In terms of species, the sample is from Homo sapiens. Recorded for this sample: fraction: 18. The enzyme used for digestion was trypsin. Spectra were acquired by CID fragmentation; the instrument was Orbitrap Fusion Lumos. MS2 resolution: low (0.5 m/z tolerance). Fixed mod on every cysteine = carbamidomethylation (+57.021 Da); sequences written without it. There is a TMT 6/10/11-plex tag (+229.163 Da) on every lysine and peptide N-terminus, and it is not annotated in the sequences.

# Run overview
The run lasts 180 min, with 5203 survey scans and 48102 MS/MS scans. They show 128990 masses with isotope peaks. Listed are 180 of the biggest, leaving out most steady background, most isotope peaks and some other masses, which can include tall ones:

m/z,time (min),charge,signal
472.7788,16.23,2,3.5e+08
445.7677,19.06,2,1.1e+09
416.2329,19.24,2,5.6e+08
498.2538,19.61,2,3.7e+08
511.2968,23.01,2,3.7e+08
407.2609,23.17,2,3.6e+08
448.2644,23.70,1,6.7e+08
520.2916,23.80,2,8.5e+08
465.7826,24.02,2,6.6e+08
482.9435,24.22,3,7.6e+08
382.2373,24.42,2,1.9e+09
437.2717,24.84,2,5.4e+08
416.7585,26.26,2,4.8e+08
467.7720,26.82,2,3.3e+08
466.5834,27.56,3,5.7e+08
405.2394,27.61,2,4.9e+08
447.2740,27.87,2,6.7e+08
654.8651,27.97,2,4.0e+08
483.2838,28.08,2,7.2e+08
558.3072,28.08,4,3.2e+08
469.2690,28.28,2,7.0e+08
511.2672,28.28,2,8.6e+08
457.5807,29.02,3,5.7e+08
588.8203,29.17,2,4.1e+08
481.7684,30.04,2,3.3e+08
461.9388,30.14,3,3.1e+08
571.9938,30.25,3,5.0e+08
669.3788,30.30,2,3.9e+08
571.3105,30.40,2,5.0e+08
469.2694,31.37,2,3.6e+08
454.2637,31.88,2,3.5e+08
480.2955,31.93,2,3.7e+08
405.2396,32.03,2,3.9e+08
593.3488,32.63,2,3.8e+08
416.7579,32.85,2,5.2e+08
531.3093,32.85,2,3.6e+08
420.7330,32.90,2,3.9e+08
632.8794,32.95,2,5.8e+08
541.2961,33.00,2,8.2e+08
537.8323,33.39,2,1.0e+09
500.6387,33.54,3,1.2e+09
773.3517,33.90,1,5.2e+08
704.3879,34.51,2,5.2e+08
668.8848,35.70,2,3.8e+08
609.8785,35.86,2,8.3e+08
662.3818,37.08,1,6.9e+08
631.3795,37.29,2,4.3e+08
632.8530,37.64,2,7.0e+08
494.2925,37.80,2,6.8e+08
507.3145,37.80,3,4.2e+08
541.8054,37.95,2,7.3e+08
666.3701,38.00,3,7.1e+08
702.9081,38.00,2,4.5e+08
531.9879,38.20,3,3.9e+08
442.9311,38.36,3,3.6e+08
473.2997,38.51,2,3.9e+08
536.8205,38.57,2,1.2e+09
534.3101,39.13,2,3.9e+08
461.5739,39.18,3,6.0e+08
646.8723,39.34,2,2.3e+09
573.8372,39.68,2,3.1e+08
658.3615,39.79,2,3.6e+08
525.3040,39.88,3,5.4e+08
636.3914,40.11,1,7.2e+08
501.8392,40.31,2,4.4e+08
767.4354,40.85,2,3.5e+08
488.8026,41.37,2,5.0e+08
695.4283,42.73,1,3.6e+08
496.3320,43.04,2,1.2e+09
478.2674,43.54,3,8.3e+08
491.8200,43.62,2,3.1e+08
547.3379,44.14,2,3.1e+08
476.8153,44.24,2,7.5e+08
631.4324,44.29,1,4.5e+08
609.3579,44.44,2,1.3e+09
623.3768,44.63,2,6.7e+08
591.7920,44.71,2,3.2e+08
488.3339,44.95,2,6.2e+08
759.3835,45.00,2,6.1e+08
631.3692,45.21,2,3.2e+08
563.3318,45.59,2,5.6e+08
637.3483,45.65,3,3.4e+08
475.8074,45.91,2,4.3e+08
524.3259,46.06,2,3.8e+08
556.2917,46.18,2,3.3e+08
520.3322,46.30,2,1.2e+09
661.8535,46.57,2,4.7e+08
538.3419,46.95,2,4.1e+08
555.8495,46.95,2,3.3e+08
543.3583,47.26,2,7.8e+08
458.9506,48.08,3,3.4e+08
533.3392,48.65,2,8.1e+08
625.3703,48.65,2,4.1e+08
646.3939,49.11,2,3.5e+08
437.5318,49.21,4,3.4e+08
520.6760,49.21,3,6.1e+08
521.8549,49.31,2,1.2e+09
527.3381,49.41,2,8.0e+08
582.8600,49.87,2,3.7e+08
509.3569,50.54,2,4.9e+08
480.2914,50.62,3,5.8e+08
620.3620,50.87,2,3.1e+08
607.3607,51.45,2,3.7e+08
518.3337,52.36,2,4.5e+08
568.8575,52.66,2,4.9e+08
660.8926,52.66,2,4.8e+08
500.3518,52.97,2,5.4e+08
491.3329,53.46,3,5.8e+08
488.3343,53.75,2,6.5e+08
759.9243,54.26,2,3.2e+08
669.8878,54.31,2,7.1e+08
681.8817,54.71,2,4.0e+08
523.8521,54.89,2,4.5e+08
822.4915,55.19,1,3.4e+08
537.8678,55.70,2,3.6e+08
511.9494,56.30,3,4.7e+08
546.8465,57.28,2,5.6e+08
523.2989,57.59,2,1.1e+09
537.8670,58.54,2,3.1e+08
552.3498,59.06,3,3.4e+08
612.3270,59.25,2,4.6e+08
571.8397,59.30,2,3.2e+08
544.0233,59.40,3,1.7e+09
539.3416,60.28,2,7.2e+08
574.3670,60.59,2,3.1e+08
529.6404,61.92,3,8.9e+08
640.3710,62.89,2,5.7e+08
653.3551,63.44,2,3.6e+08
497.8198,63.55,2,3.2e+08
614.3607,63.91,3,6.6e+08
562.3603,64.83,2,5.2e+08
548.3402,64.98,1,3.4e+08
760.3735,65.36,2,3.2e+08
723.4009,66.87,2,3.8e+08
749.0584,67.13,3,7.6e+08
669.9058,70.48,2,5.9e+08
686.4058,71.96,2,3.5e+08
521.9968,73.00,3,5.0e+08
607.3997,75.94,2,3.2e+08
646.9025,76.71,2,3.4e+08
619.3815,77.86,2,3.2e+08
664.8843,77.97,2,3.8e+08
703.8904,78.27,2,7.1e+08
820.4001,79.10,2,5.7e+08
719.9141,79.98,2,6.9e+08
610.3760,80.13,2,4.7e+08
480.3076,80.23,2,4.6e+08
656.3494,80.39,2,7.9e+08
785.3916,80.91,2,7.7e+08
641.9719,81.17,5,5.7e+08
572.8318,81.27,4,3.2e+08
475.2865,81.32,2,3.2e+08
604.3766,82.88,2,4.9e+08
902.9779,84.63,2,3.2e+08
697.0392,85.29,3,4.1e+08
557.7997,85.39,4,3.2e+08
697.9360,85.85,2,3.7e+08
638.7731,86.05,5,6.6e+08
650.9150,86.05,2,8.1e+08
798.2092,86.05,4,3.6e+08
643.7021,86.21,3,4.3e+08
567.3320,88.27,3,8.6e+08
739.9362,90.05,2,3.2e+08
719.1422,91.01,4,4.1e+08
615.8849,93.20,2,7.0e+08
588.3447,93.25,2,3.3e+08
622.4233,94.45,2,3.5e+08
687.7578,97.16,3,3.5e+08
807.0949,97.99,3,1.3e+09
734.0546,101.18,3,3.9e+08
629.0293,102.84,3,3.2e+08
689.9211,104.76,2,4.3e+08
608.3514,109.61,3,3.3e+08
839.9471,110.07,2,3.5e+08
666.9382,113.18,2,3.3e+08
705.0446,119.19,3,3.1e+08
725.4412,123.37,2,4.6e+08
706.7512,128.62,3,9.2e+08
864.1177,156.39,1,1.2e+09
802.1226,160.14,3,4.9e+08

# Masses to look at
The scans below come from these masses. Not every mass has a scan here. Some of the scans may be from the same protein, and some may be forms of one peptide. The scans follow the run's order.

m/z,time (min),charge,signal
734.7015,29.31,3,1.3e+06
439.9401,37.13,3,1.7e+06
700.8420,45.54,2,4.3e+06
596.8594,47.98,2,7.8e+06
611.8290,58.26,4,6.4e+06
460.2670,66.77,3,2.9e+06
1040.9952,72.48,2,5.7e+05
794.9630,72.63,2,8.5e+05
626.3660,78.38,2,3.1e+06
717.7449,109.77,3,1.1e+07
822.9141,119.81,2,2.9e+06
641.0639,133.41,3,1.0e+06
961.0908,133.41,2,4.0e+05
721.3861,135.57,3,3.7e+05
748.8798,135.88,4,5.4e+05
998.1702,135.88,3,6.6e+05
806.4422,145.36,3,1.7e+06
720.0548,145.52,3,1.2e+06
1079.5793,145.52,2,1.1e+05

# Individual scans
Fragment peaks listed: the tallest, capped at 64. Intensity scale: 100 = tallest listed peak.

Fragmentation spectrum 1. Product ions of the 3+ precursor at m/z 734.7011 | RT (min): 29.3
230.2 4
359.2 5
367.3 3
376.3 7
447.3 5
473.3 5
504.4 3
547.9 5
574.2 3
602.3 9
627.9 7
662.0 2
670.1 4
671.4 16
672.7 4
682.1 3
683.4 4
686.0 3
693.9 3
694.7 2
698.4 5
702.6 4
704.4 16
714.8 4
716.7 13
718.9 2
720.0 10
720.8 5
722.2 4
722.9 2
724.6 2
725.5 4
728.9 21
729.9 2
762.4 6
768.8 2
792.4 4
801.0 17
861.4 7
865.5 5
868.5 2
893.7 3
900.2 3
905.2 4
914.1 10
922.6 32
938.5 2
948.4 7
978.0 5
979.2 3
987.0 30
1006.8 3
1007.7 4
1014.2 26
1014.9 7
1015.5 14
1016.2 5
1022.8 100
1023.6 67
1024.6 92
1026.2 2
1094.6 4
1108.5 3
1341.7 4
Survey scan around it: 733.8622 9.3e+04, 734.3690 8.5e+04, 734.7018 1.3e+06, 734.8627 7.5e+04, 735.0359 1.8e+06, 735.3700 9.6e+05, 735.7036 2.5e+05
Putative peptide: ENECVSCSNCKK, very strong
From: Tumor necrosis factor receptor superfamily member 1A (TNFRSF1A, P19438)
Peak labels:
mz,ion
922.6,y11(2+)
728.9,precursor-H2O(3+)
801.0,y9(2+)
671.4,y7(2+)
914.1,b11(2+)
602.3,b3
861.4,b5
627.9,y6(2+)
376.3,y1
948.4,b6
762.4,b4
447.3,y3(2+)
865.5,y10(2+)
547.9,y5(2+)
473.3,b2
1007.7,y4
1094.6,y5
1341.7,y7
367.3,y2(2+)
504.4,y4(2+)
893.7,y3
574.2,a3
1108.5,b7

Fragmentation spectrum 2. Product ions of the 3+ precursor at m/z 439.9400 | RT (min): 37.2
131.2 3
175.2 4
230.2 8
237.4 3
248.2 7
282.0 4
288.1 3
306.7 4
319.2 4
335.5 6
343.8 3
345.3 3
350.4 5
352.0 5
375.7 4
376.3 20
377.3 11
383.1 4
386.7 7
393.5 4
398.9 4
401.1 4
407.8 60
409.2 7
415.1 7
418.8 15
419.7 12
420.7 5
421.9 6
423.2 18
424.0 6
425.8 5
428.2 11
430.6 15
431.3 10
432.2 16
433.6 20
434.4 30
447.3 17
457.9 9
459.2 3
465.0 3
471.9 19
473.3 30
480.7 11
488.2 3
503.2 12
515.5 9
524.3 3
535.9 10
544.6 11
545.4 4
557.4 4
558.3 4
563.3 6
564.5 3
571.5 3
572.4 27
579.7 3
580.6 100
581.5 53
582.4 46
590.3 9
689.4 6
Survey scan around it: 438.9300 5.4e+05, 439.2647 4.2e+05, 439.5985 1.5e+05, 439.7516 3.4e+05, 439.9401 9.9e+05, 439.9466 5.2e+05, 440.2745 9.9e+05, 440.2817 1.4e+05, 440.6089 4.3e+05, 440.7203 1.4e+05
Putative peptide: unidentified

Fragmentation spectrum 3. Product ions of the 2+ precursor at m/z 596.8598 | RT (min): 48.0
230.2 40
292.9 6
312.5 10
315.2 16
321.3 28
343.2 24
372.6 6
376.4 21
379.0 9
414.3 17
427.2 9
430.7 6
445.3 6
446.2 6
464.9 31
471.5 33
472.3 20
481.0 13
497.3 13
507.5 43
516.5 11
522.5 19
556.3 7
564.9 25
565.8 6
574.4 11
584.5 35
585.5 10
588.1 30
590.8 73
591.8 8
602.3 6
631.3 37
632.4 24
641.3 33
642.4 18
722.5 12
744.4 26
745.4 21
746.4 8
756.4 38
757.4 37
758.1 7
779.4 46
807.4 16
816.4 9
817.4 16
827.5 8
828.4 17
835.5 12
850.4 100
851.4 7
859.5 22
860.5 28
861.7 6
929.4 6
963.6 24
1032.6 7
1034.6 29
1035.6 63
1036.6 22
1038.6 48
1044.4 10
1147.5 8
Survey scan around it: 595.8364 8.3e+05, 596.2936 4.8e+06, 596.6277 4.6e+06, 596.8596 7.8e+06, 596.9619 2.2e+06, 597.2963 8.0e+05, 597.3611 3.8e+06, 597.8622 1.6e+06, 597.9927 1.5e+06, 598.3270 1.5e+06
Putative peptide: IAGMSQK, strong
From: E3 ubiquitin-protein ligase RAD18 (RAD18, Q9NS91)
Peak labels:
mz,ion
850.4,y6
779.4,y5
471.5,b3
588.1,precursor-H2O(2+)
343.2,b1
376.4,y1
414.3,b2
315.2,a1
817.4,b6
722.5,y4
574.4,y3-NH3 or a4
851.4,y6 13C
602.3,b4

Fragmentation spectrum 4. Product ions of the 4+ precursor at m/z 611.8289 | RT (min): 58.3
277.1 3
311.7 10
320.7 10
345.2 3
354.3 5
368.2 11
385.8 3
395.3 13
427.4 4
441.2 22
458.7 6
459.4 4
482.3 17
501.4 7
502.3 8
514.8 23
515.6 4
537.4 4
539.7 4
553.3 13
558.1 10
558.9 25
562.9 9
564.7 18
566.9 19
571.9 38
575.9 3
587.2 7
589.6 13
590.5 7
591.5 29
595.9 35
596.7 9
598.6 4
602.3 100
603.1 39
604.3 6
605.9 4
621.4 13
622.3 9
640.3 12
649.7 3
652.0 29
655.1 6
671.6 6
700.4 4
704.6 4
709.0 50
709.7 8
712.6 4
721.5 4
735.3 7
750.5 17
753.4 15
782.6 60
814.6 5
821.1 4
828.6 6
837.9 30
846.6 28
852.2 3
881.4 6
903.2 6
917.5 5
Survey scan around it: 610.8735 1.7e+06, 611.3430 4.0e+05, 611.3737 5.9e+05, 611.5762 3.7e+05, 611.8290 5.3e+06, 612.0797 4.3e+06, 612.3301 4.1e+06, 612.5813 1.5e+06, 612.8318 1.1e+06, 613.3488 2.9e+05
Putative peptide: DHASIQM[+15.9949]NVAEVDKVTGR, very strong
From: Small ribosomal subunit protein eS21 (RPS21, P63220)
Peak labels:
mz,ion
602.3,y9(2+)
782.6,y12(2+)
709.0,y11(2+)
571.9,b8(2+)
652.0,y10(2+)
846.6,y13(2+)
514.8,b7(2+)
441.2,b6(2+)
566.9,y8(2+)
482.3,b2
753.4,b5
395.3,y5(2+)
621.4,b9(2+)
553.3,b3
640.3,b4
320.7,b4(2+)
502.3,y7(2+)
881.4,b6
828.6,b13(2+)
903.2,y14(2+)
721.5,b11(2+)
345.2,b1

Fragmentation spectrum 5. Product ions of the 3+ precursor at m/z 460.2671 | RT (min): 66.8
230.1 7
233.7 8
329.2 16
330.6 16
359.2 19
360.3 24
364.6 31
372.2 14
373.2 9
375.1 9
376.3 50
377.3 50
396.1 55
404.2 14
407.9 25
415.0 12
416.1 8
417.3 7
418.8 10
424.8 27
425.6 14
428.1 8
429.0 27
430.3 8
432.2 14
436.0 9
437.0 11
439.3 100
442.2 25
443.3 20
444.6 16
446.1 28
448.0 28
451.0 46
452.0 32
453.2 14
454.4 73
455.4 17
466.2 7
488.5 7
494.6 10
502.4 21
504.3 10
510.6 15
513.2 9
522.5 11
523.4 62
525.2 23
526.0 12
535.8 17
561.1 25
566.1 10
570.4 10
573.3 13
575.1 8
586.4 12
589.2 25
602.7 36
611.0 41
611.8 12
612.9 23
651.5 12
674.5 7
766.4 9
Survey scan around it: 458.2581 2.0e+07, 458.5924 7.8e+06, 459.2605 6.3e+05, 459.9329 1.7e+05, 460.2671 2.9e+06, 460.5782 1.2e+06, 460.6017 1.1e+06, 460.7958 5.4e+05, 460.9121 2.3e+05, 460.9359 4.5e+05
Putative peptide: VHFDQFK, very strong
From: Ninein (NIN, Q8N4C6)
Peak labels:
mz,ion
454.4,precursor-H2O(3+)
523.4,y2
376.3,y1
364.6,b4(2+)
429.0,b5(2+)
502.4,b6(2+)
329.2,b1
651.5,y3
766.4,y4
233.7,b2(2+)
466.2,b2

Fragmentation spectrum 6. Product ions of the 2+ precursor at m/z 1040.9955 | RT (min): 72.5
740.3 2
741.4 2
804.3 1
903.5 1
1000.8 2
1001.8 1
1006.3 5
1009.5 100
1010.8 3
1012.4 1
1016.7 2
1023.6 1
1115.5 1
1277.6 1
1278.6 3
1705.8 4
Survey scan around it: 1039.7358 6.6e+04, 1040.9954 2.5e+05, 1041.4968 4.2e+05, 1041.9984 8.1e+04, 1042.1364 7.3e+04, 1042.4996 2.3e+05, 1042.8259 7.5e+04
Putative peptide: M[+15.9949]PSQDYVLTYNYEGR, weak
From: Desmocollin-3 (DSC3, Q14574), if the peptide is right
Peak labels:
mz,ion
804.3,b5

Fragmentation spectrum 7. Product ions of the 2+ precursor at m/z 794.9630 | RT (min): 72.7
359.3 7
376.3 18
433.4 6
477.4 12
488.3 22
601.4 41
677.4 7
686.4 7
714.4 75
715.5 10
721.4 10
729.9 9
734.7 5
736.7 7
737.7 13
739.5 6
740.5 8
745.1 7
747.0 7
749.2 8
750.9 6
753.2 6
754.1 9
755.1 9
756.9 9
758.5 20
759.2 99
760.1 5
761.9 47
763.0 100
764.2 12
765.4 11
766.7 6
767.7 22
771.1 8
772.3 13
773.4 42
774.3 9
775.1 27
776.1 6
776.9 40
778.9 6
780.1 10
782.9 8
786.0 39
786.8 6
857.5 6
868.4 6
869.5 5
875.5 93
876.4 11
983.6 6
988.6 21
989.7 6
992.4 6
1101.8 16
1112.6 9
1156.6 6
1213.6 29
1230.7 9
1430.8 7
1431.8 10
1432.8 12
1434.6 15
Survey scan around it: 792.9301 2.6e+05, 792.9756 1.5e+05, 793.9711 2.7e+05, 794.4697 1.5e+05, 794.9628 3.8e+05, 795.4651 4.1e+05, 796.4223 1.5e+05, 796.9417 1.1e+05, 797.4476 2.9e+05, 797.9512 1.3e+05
Putative peptide: EELLPTAETK, very strong
From: Nuclear receptor-interacting protein 1 (NRIP1, P48552)
Peak labels:
mz,ion
875.5,y6
714.4,b4
601.4,b3
786.0,precursor-H2O(2+)
1213.6,b9
488.3,b2
988.6,y7
376.3,y1
1101.8,y8
477.4,y2
876.4,y6 13C
715.5,b4 13C
1112.6,b8
1230.7,y9
677.4,y4
686.4,a4
989.7,y7 13C
857.5,y6-H2O
983.6,b7

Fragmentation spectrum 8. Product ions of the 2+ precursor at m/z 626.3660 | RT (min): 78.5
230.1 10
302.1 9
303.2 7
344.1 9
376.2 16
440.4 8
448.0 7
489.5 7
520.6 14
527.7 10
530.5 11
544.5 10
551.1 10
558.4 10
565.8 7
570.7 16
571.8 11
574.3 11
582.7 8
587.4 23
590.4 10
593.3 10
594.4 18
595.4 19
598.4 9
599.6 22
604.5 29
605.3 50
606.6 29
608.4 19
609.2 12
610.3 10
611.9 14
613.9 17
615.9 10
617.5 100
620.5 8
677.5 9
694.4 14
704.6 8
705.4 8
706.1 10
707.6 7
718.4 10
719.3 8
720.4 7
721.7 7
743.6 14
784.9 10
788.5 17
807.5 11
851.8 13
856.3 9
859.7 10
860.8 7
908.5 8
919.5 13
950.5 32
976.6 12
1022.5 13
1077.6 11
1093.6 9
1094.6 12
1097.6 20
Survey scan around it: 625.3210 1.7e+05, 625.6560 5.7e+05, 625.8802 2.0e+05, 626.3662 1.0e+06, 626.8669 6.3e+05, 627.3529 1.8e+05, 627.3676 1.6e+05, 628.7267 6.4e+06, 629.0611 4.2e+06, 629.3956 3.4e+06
Putative peptide: NTIFTLGTR, strong
From: Vacuolar protein sorting-associated protein 52 homolog (VPS52, Q8N1B4)
Peak labels:
mz,ion
617.5,precursor-H2O(2+)
788.5,b5-H2O
694.4,y6
919.5,b6
976.6,b7
530.5,a3
1077.6,b8
807.5,y7
558.4,b3
344.1,b1
908.5,y8

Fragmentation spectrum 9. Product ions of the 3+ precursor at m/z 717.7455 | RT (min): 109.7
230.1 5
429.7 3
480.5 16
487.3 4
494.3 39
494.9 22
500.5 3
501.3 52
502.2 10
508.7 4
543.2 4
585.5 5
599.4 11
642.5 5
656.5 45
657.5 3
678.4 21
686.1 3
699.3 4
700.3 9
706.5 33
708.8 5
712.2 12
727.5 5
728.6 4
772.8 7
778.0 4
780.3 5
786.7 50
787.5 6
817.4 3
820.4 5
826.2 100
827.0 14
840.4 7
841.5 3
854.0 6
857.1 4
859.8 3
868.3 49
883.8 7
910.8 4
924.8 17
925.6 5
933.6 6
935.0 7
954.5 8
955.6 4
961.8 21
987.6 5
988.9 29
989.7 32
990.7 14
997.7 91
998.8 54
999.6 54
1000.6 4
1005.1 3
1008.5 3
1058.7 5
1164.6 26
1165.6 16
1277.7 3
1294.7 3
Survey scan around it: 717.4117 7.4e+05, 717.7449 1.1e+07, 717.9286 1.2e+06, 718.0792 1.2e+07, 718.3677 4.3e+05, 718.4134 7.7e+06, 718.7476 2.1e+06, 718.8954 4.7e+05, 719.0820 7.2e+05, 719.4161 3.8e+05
Putative peptide: GVDKEPLNLFYIER, very strong
From: Desmocollin-3 (DSC3, Q14574)
Peak labels:
mz,ion
826.2,y11(2+)
501.3,b3
786.7,b10(2+)
868.3,b11(2+)
656.5,b8(2+)
494.3,b5(2+)
988.9,b13(2+)
1164.6,y9
924.8,b12(2+)
1165.6,y9 13C
599.4,b7(2+)
502.2,b3 13C
954.5,y7
840.4,y6
883.8,y12(2+)
987.6,b5
727.5,y5
955.6,y7 13C
429.7,b4(2+)
1294.7,b8-NH3

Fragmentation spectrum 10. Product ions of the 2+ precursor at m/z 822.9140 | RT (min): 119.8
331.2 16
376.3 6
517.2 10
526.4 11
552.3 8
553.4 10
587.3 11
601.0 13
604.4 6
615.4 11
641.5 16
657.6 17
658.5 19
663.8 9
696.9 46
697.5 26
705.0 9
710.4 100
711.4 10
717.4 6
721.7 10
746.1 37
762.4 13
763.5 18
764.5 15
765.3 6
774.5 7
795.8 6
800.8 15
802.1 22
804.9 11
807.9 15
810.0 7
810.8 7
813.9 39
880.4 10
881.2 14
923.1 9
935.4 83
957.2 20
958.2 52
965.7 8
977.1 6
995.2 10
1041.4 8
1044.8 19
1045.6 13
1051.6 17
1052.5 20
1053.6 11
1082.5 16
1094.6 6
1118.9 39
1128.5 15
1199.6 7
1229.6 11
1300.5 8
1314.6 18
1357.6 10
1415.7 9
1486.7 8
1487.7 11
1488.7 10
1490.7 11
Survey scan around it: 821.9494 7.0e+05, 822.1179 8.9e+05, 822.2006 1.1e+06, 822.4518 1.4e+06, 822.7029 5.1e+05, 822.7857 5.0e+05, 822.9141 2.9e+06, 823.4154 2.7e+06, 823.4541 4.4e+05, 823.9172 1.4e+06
Putative peptide: TWSTDDFFAGLR, very strong
From: WD repeat-containing protein 55 (WDR55, Q9H6Y2)
Peak labels:
mz,ion
710.4,y6
935.4,b6
813.9,precursor-H2O(2+)
1314.6,y11
1082.5,b7
331.2,b1
1128.5,y10
1229.6,b8
1357.6,b10
711.4,y6 13C
517.2,b2
1300.5,b9
1041.4,y9
604.4,b3

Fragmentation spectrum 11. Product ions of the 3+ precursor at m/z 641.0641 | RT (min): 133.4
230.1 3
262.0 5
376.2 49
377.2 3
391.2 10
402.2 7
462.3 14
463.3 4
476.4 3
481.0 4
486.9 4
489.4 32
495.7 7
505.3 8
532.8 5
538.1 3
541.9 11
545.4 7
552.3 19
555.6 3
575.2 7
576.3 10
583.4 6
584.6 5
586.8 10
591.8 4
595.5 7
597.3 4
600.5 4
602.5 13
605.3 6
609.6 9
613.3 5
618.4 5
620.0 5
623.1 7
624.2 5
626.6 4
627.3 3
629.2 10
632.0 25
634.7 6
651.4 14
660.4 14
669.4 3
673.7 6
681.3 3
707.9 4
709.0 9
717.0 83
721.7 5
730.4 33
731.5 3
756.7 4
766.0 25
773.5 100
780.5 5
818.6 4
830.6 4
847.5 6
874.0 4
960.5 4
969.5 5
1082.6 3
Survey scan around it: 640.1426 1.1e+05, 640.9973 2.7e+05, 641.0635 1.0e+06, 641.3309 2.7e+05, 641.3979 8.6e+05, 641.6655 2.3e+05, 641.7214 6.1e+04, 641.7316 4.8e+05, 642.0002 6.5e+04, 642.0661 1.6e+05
Putative peptide: ATPPPSPLLSELLK, strong
From: Isoform 2 of Bromodomain-containing protein 8 (BRD8, Q9H0E9-2) (or a close relative)
Peak labels:
mz,ion
773.5,b13(2+)
717.0,b12(2+)
376.2,y1
489.4,y2
552.3,b9(2+)
651.4,b11-H2O(2+)
660.4,b11(2+)
602.5,y3
586.8,b10-H2O(2+)
402.2,b2
780.5,b6
818.6,y5
377.2,y1 13C

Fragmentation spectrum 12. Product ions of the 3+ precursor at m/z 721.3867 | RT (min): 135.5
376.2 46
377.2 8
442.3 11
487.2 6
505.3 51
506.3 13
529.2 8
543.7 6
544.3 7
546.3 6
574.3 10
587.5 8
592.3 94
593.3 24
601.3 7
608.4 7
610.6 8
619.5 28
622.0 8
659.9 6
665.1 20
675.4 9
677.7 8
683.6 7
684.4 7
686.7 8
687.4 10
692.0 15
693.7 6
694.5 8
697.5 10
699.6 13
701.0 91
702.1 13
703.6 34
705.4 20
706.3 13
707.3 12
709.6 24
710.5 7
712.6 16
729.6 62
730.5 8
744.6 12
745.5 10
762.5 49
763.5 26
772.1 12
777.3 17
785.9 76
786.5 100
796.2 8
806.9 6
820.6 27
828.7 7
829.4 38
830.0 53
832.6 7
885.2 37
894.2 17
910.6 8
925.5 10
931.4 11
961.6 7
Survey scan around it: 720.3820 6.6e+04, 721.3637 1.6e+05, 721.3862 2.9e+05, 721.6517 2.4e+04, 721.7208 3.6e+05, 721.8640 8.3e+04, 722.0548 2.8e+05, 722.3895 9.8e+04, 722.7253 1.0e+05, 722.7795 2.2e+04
Putative peptide: IVSW[+3.9949]LEM[+15.9949]EYGLSEK, moderate
From: Peptidyl-prolyl cis-trans isomerase FKBP5 (FKBP5, Q13451), if the peptide is right
Peak labels:
mz,ion
592.3,y3
701.0,b9(2+)
785.9,b11(2+)
729.6,b10(2+)
505.3,y2
762.5,y5
376.2,y1
829.4,b12(2+)
619.5,b8(2+)
820.6,b12-H2O(2+)
763.5,y5 13C
593.3,y3 13C
705.4,y4
894.2,b13(2+)
692.0,b9-H2O(2+)
506.3,y2 13C
442.3,b2
574.3,y3-H2O
687.4,y4-H2O
925.5,y6
377.2,y1 13C
529.2,b3
910.6,y13(2+)
961.6,b6
832.6,b5
601.3,y8(2+)
487.2,y2-H2O

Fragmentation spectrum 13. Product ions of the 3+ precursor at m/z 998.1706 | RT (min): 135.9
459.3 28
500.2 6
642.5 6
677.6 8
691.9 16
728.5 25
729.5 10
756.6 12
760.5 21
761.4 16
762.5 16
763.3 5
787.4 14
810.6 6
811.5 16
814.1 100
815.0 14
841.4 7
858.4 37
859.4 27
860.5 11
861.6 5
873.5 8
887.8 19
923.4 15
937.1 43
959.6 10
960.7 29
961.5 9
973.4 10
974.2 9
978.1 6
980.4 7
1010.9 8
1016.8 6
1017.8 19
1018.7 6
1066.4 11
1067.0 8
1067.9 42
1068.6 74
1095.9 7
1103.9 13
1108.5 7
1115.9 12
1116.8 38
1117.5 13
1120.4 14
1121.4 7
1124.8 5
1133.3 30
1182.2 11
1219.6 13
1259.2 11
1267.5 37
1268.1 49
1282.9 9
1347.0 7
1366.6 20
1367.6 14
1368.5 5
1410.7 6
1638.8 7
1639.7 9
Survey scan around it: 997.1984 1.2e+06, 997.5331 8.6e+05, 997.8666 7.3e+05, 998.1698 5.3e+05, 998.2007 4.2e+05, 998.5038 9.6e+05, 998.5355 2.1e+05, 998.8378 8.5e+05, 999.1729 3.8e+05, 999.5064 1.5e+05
Putative peptide: AQALDRDGNLVEDFVFDAGVGDIGNR, very strong
From: L-2-hydroxyglutarate dehydrogenase, mitochondrial (L2HGDH, Q9H9P8)
Peak labels:
mz,ion
814.1,b13(2+)
937.1,b15(2+)
1067.9,b17(2+)
858.4,y9
1267.5,b22(2+)
1133.3,y21(2+)
459.3,y4
728.5,b5
1366.6,y13
887.8,b14(2+)
691.9,b11(2+)
1120.4,y11
787.4,y8
1367.6,y13 13C
1219.6,y12
1103.9,b18(2+)
756.6,b12(2+)
973.4,y10
729.5,b5 13C
1282.9,y24(2+)
1121.4,y11 13C
1347.0,y25(2+)
841.4,y9-NH3
642.5,b10(2+)

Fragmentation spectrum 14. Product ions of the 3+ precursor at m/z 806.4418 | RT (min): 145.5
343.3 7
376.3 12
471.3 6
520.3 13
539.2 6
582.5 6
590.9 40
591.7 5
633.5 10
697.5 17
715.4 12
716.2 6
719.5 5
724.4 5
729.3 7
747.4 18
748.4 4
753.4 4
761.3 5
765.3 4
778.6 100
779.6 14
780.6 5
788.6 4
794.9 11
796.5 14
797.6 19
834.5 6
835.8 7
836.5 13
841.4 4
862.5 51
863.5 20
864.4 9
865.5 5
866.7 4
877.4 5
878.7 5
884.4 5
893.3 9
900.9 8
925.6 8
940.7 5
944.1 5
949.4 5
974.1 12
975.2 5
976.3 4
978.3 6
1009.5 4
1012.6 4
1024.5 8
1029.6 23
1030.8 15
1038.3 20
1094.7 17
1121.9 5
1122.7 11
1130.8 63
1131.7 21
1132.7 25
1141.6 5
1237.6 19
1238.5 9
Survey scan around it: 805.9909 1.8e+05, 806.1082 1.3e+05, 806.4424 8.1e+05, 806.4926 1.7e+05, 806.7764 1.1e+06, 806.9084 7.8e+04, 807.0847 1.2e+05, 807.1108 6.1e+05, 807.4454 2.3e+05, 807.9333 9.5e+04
Putative peptide: LQFEDFIDRVEYLGSK, very strong
From: TIMELESS-interacting protein (TIPIN, Q9BVW5)
Peak labels:
mz,ion
778.6,y11(2+)
862.5,b5
590.9,y8(2+)
863.5,b5 13C
1038.3,y15(2+)
1237.6,b8
747.4,b4
697.5,b9(2+)
796.5,y5
520.3,y3
376.3,y1
974.1,y14(2+)
1122.7,b7
633.5,y4
1238.5,b8 13C
893.3,b12(2+)
900.9,y13(2+)
1024.5,y7
925.6,y6
729.3,b4-H2O
343.3,b1
834.5,a5
471.3,b2
719.5,a4
949.4,b13(2+)
748.4,b4 13C
1009.5,b6

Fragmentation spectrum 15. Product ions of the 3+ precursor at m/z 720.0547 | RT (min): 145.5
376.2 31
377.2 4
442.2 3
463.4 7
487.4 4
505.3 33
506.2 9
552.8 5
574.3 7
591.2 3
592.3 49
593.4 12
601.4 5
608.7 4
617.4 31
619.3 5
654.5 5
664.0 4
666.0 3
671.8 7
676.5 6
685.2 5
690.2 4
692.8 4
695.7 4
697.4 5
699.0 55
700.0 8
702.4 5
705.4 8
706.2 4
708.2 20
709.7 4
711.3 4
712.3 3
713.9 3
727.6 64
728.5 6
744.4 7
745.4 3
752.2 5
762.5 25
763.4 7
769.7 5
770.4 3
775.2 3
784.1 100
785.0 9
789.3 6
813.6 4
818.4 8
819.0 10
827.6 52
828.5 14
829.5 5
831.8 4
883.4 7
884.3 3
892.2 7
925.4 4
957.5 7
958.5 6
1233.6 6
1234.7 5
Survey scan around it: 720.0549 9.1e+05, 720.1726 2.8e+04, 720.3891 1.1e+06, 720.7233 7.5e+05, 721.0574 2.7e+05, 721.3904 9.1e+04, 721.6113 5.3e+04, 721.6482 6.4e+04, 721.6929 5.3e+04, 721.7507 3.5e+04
Putative peptide: IVSWLEM[+15.9949]EYGLSEK, very strong
From: Peptidyl-prolyl cis-trans isomerase FKBP5 (FKBP5, Q13451)
Peak labels:
mz,ion
784.1,b11(2+)
727.6,b10(2+)
699.0,b9(2+)
827.6,b12(2+)
592.3,y3
505.3,y2
376.2,y1
617.4,b8(2+)
762.5,y5
593.4,y3 13C
506.2,y2 13C
705.4,y4
574.3,y3-H2O
957.5,b6
763.4,y5 13C
744.4,y5-H2O
1233.6,b8
1234.7,b8 13C
601.4,y8(2+)
552.8,b7(2+)
697.4,b4-H2O
377.2,y1 13C
487.4,y2-H2O
925.4,y6
706.2,y4 13C
666.0,y9(2+)
745.4,y5-H2O 13C

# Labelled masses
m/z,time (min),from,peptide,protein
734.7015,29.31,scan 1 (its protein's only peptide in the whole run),ENECVSCSNCKK,TNFRSF1A (rests on one peptide)
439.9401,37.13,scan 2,unknown,-
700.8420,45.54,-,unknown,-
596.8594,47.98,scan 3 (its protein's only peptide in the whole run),IAGMSQK,RAD18 (rests on one peptide)
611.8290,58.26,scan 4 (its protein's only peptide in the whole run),DHASIQM[+15.9949]NVAEVDKVTGR,RPS21 (rests on one peptide)
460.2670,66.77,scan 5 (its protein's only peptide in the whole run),VHFDQFK,NIN (rests on one peptide)
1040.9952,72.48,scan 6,M[+15.9949]PSQDYVLTYNYEGR (uncertain),"DSC3, if the peptide is right"
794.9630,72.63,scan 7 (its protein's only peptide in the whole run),EELLPTAETK,NRIP1 (rests on one peptide)
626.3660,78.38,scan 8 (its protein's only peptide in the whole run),NTIFTLGTR,VPS52 (rests on one peptide)
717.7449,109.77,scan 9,GVDKEPLNLFYIER,DSC3
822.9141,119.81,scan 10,TWSTDDFFAGLR,WDR55
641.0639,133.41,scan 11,ATPPPSPLLSELLK,BRD8 (or a close relative)
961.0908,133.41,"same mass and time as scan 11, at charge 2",ATPPPSPLLSELLK,BRD8 (or a close relative)
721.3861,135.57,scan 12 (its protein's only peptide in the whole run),IVSW[+3.9949]LEM[+15.9949]EYGLSEK (uncertain),"FKBP5, if the peptide is right (rests on one peptide)"
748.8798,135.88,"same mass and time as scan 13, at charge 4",AQALDRDGNLVEDFVFDAGVGDIGNR,L2HGDH
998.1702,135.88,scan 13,AQALDRDGNLVEDFVFDAGVGDIGNR,L2HGDH
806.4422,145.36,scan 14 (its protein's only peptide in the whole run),LQFEDFIDRVEYLGSK,TIPIN (rests on one peptide)
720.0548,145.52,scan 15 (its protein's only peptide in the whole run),IVSWLEM[+15.9949]EYGLSEK,FKBP5 (rests on one peptide)
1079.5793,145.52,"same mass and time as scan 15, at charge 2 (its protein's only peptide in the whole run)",IVSWLEM[+15.9949]EYGLSEK,FKBP5 (rests on one peptide)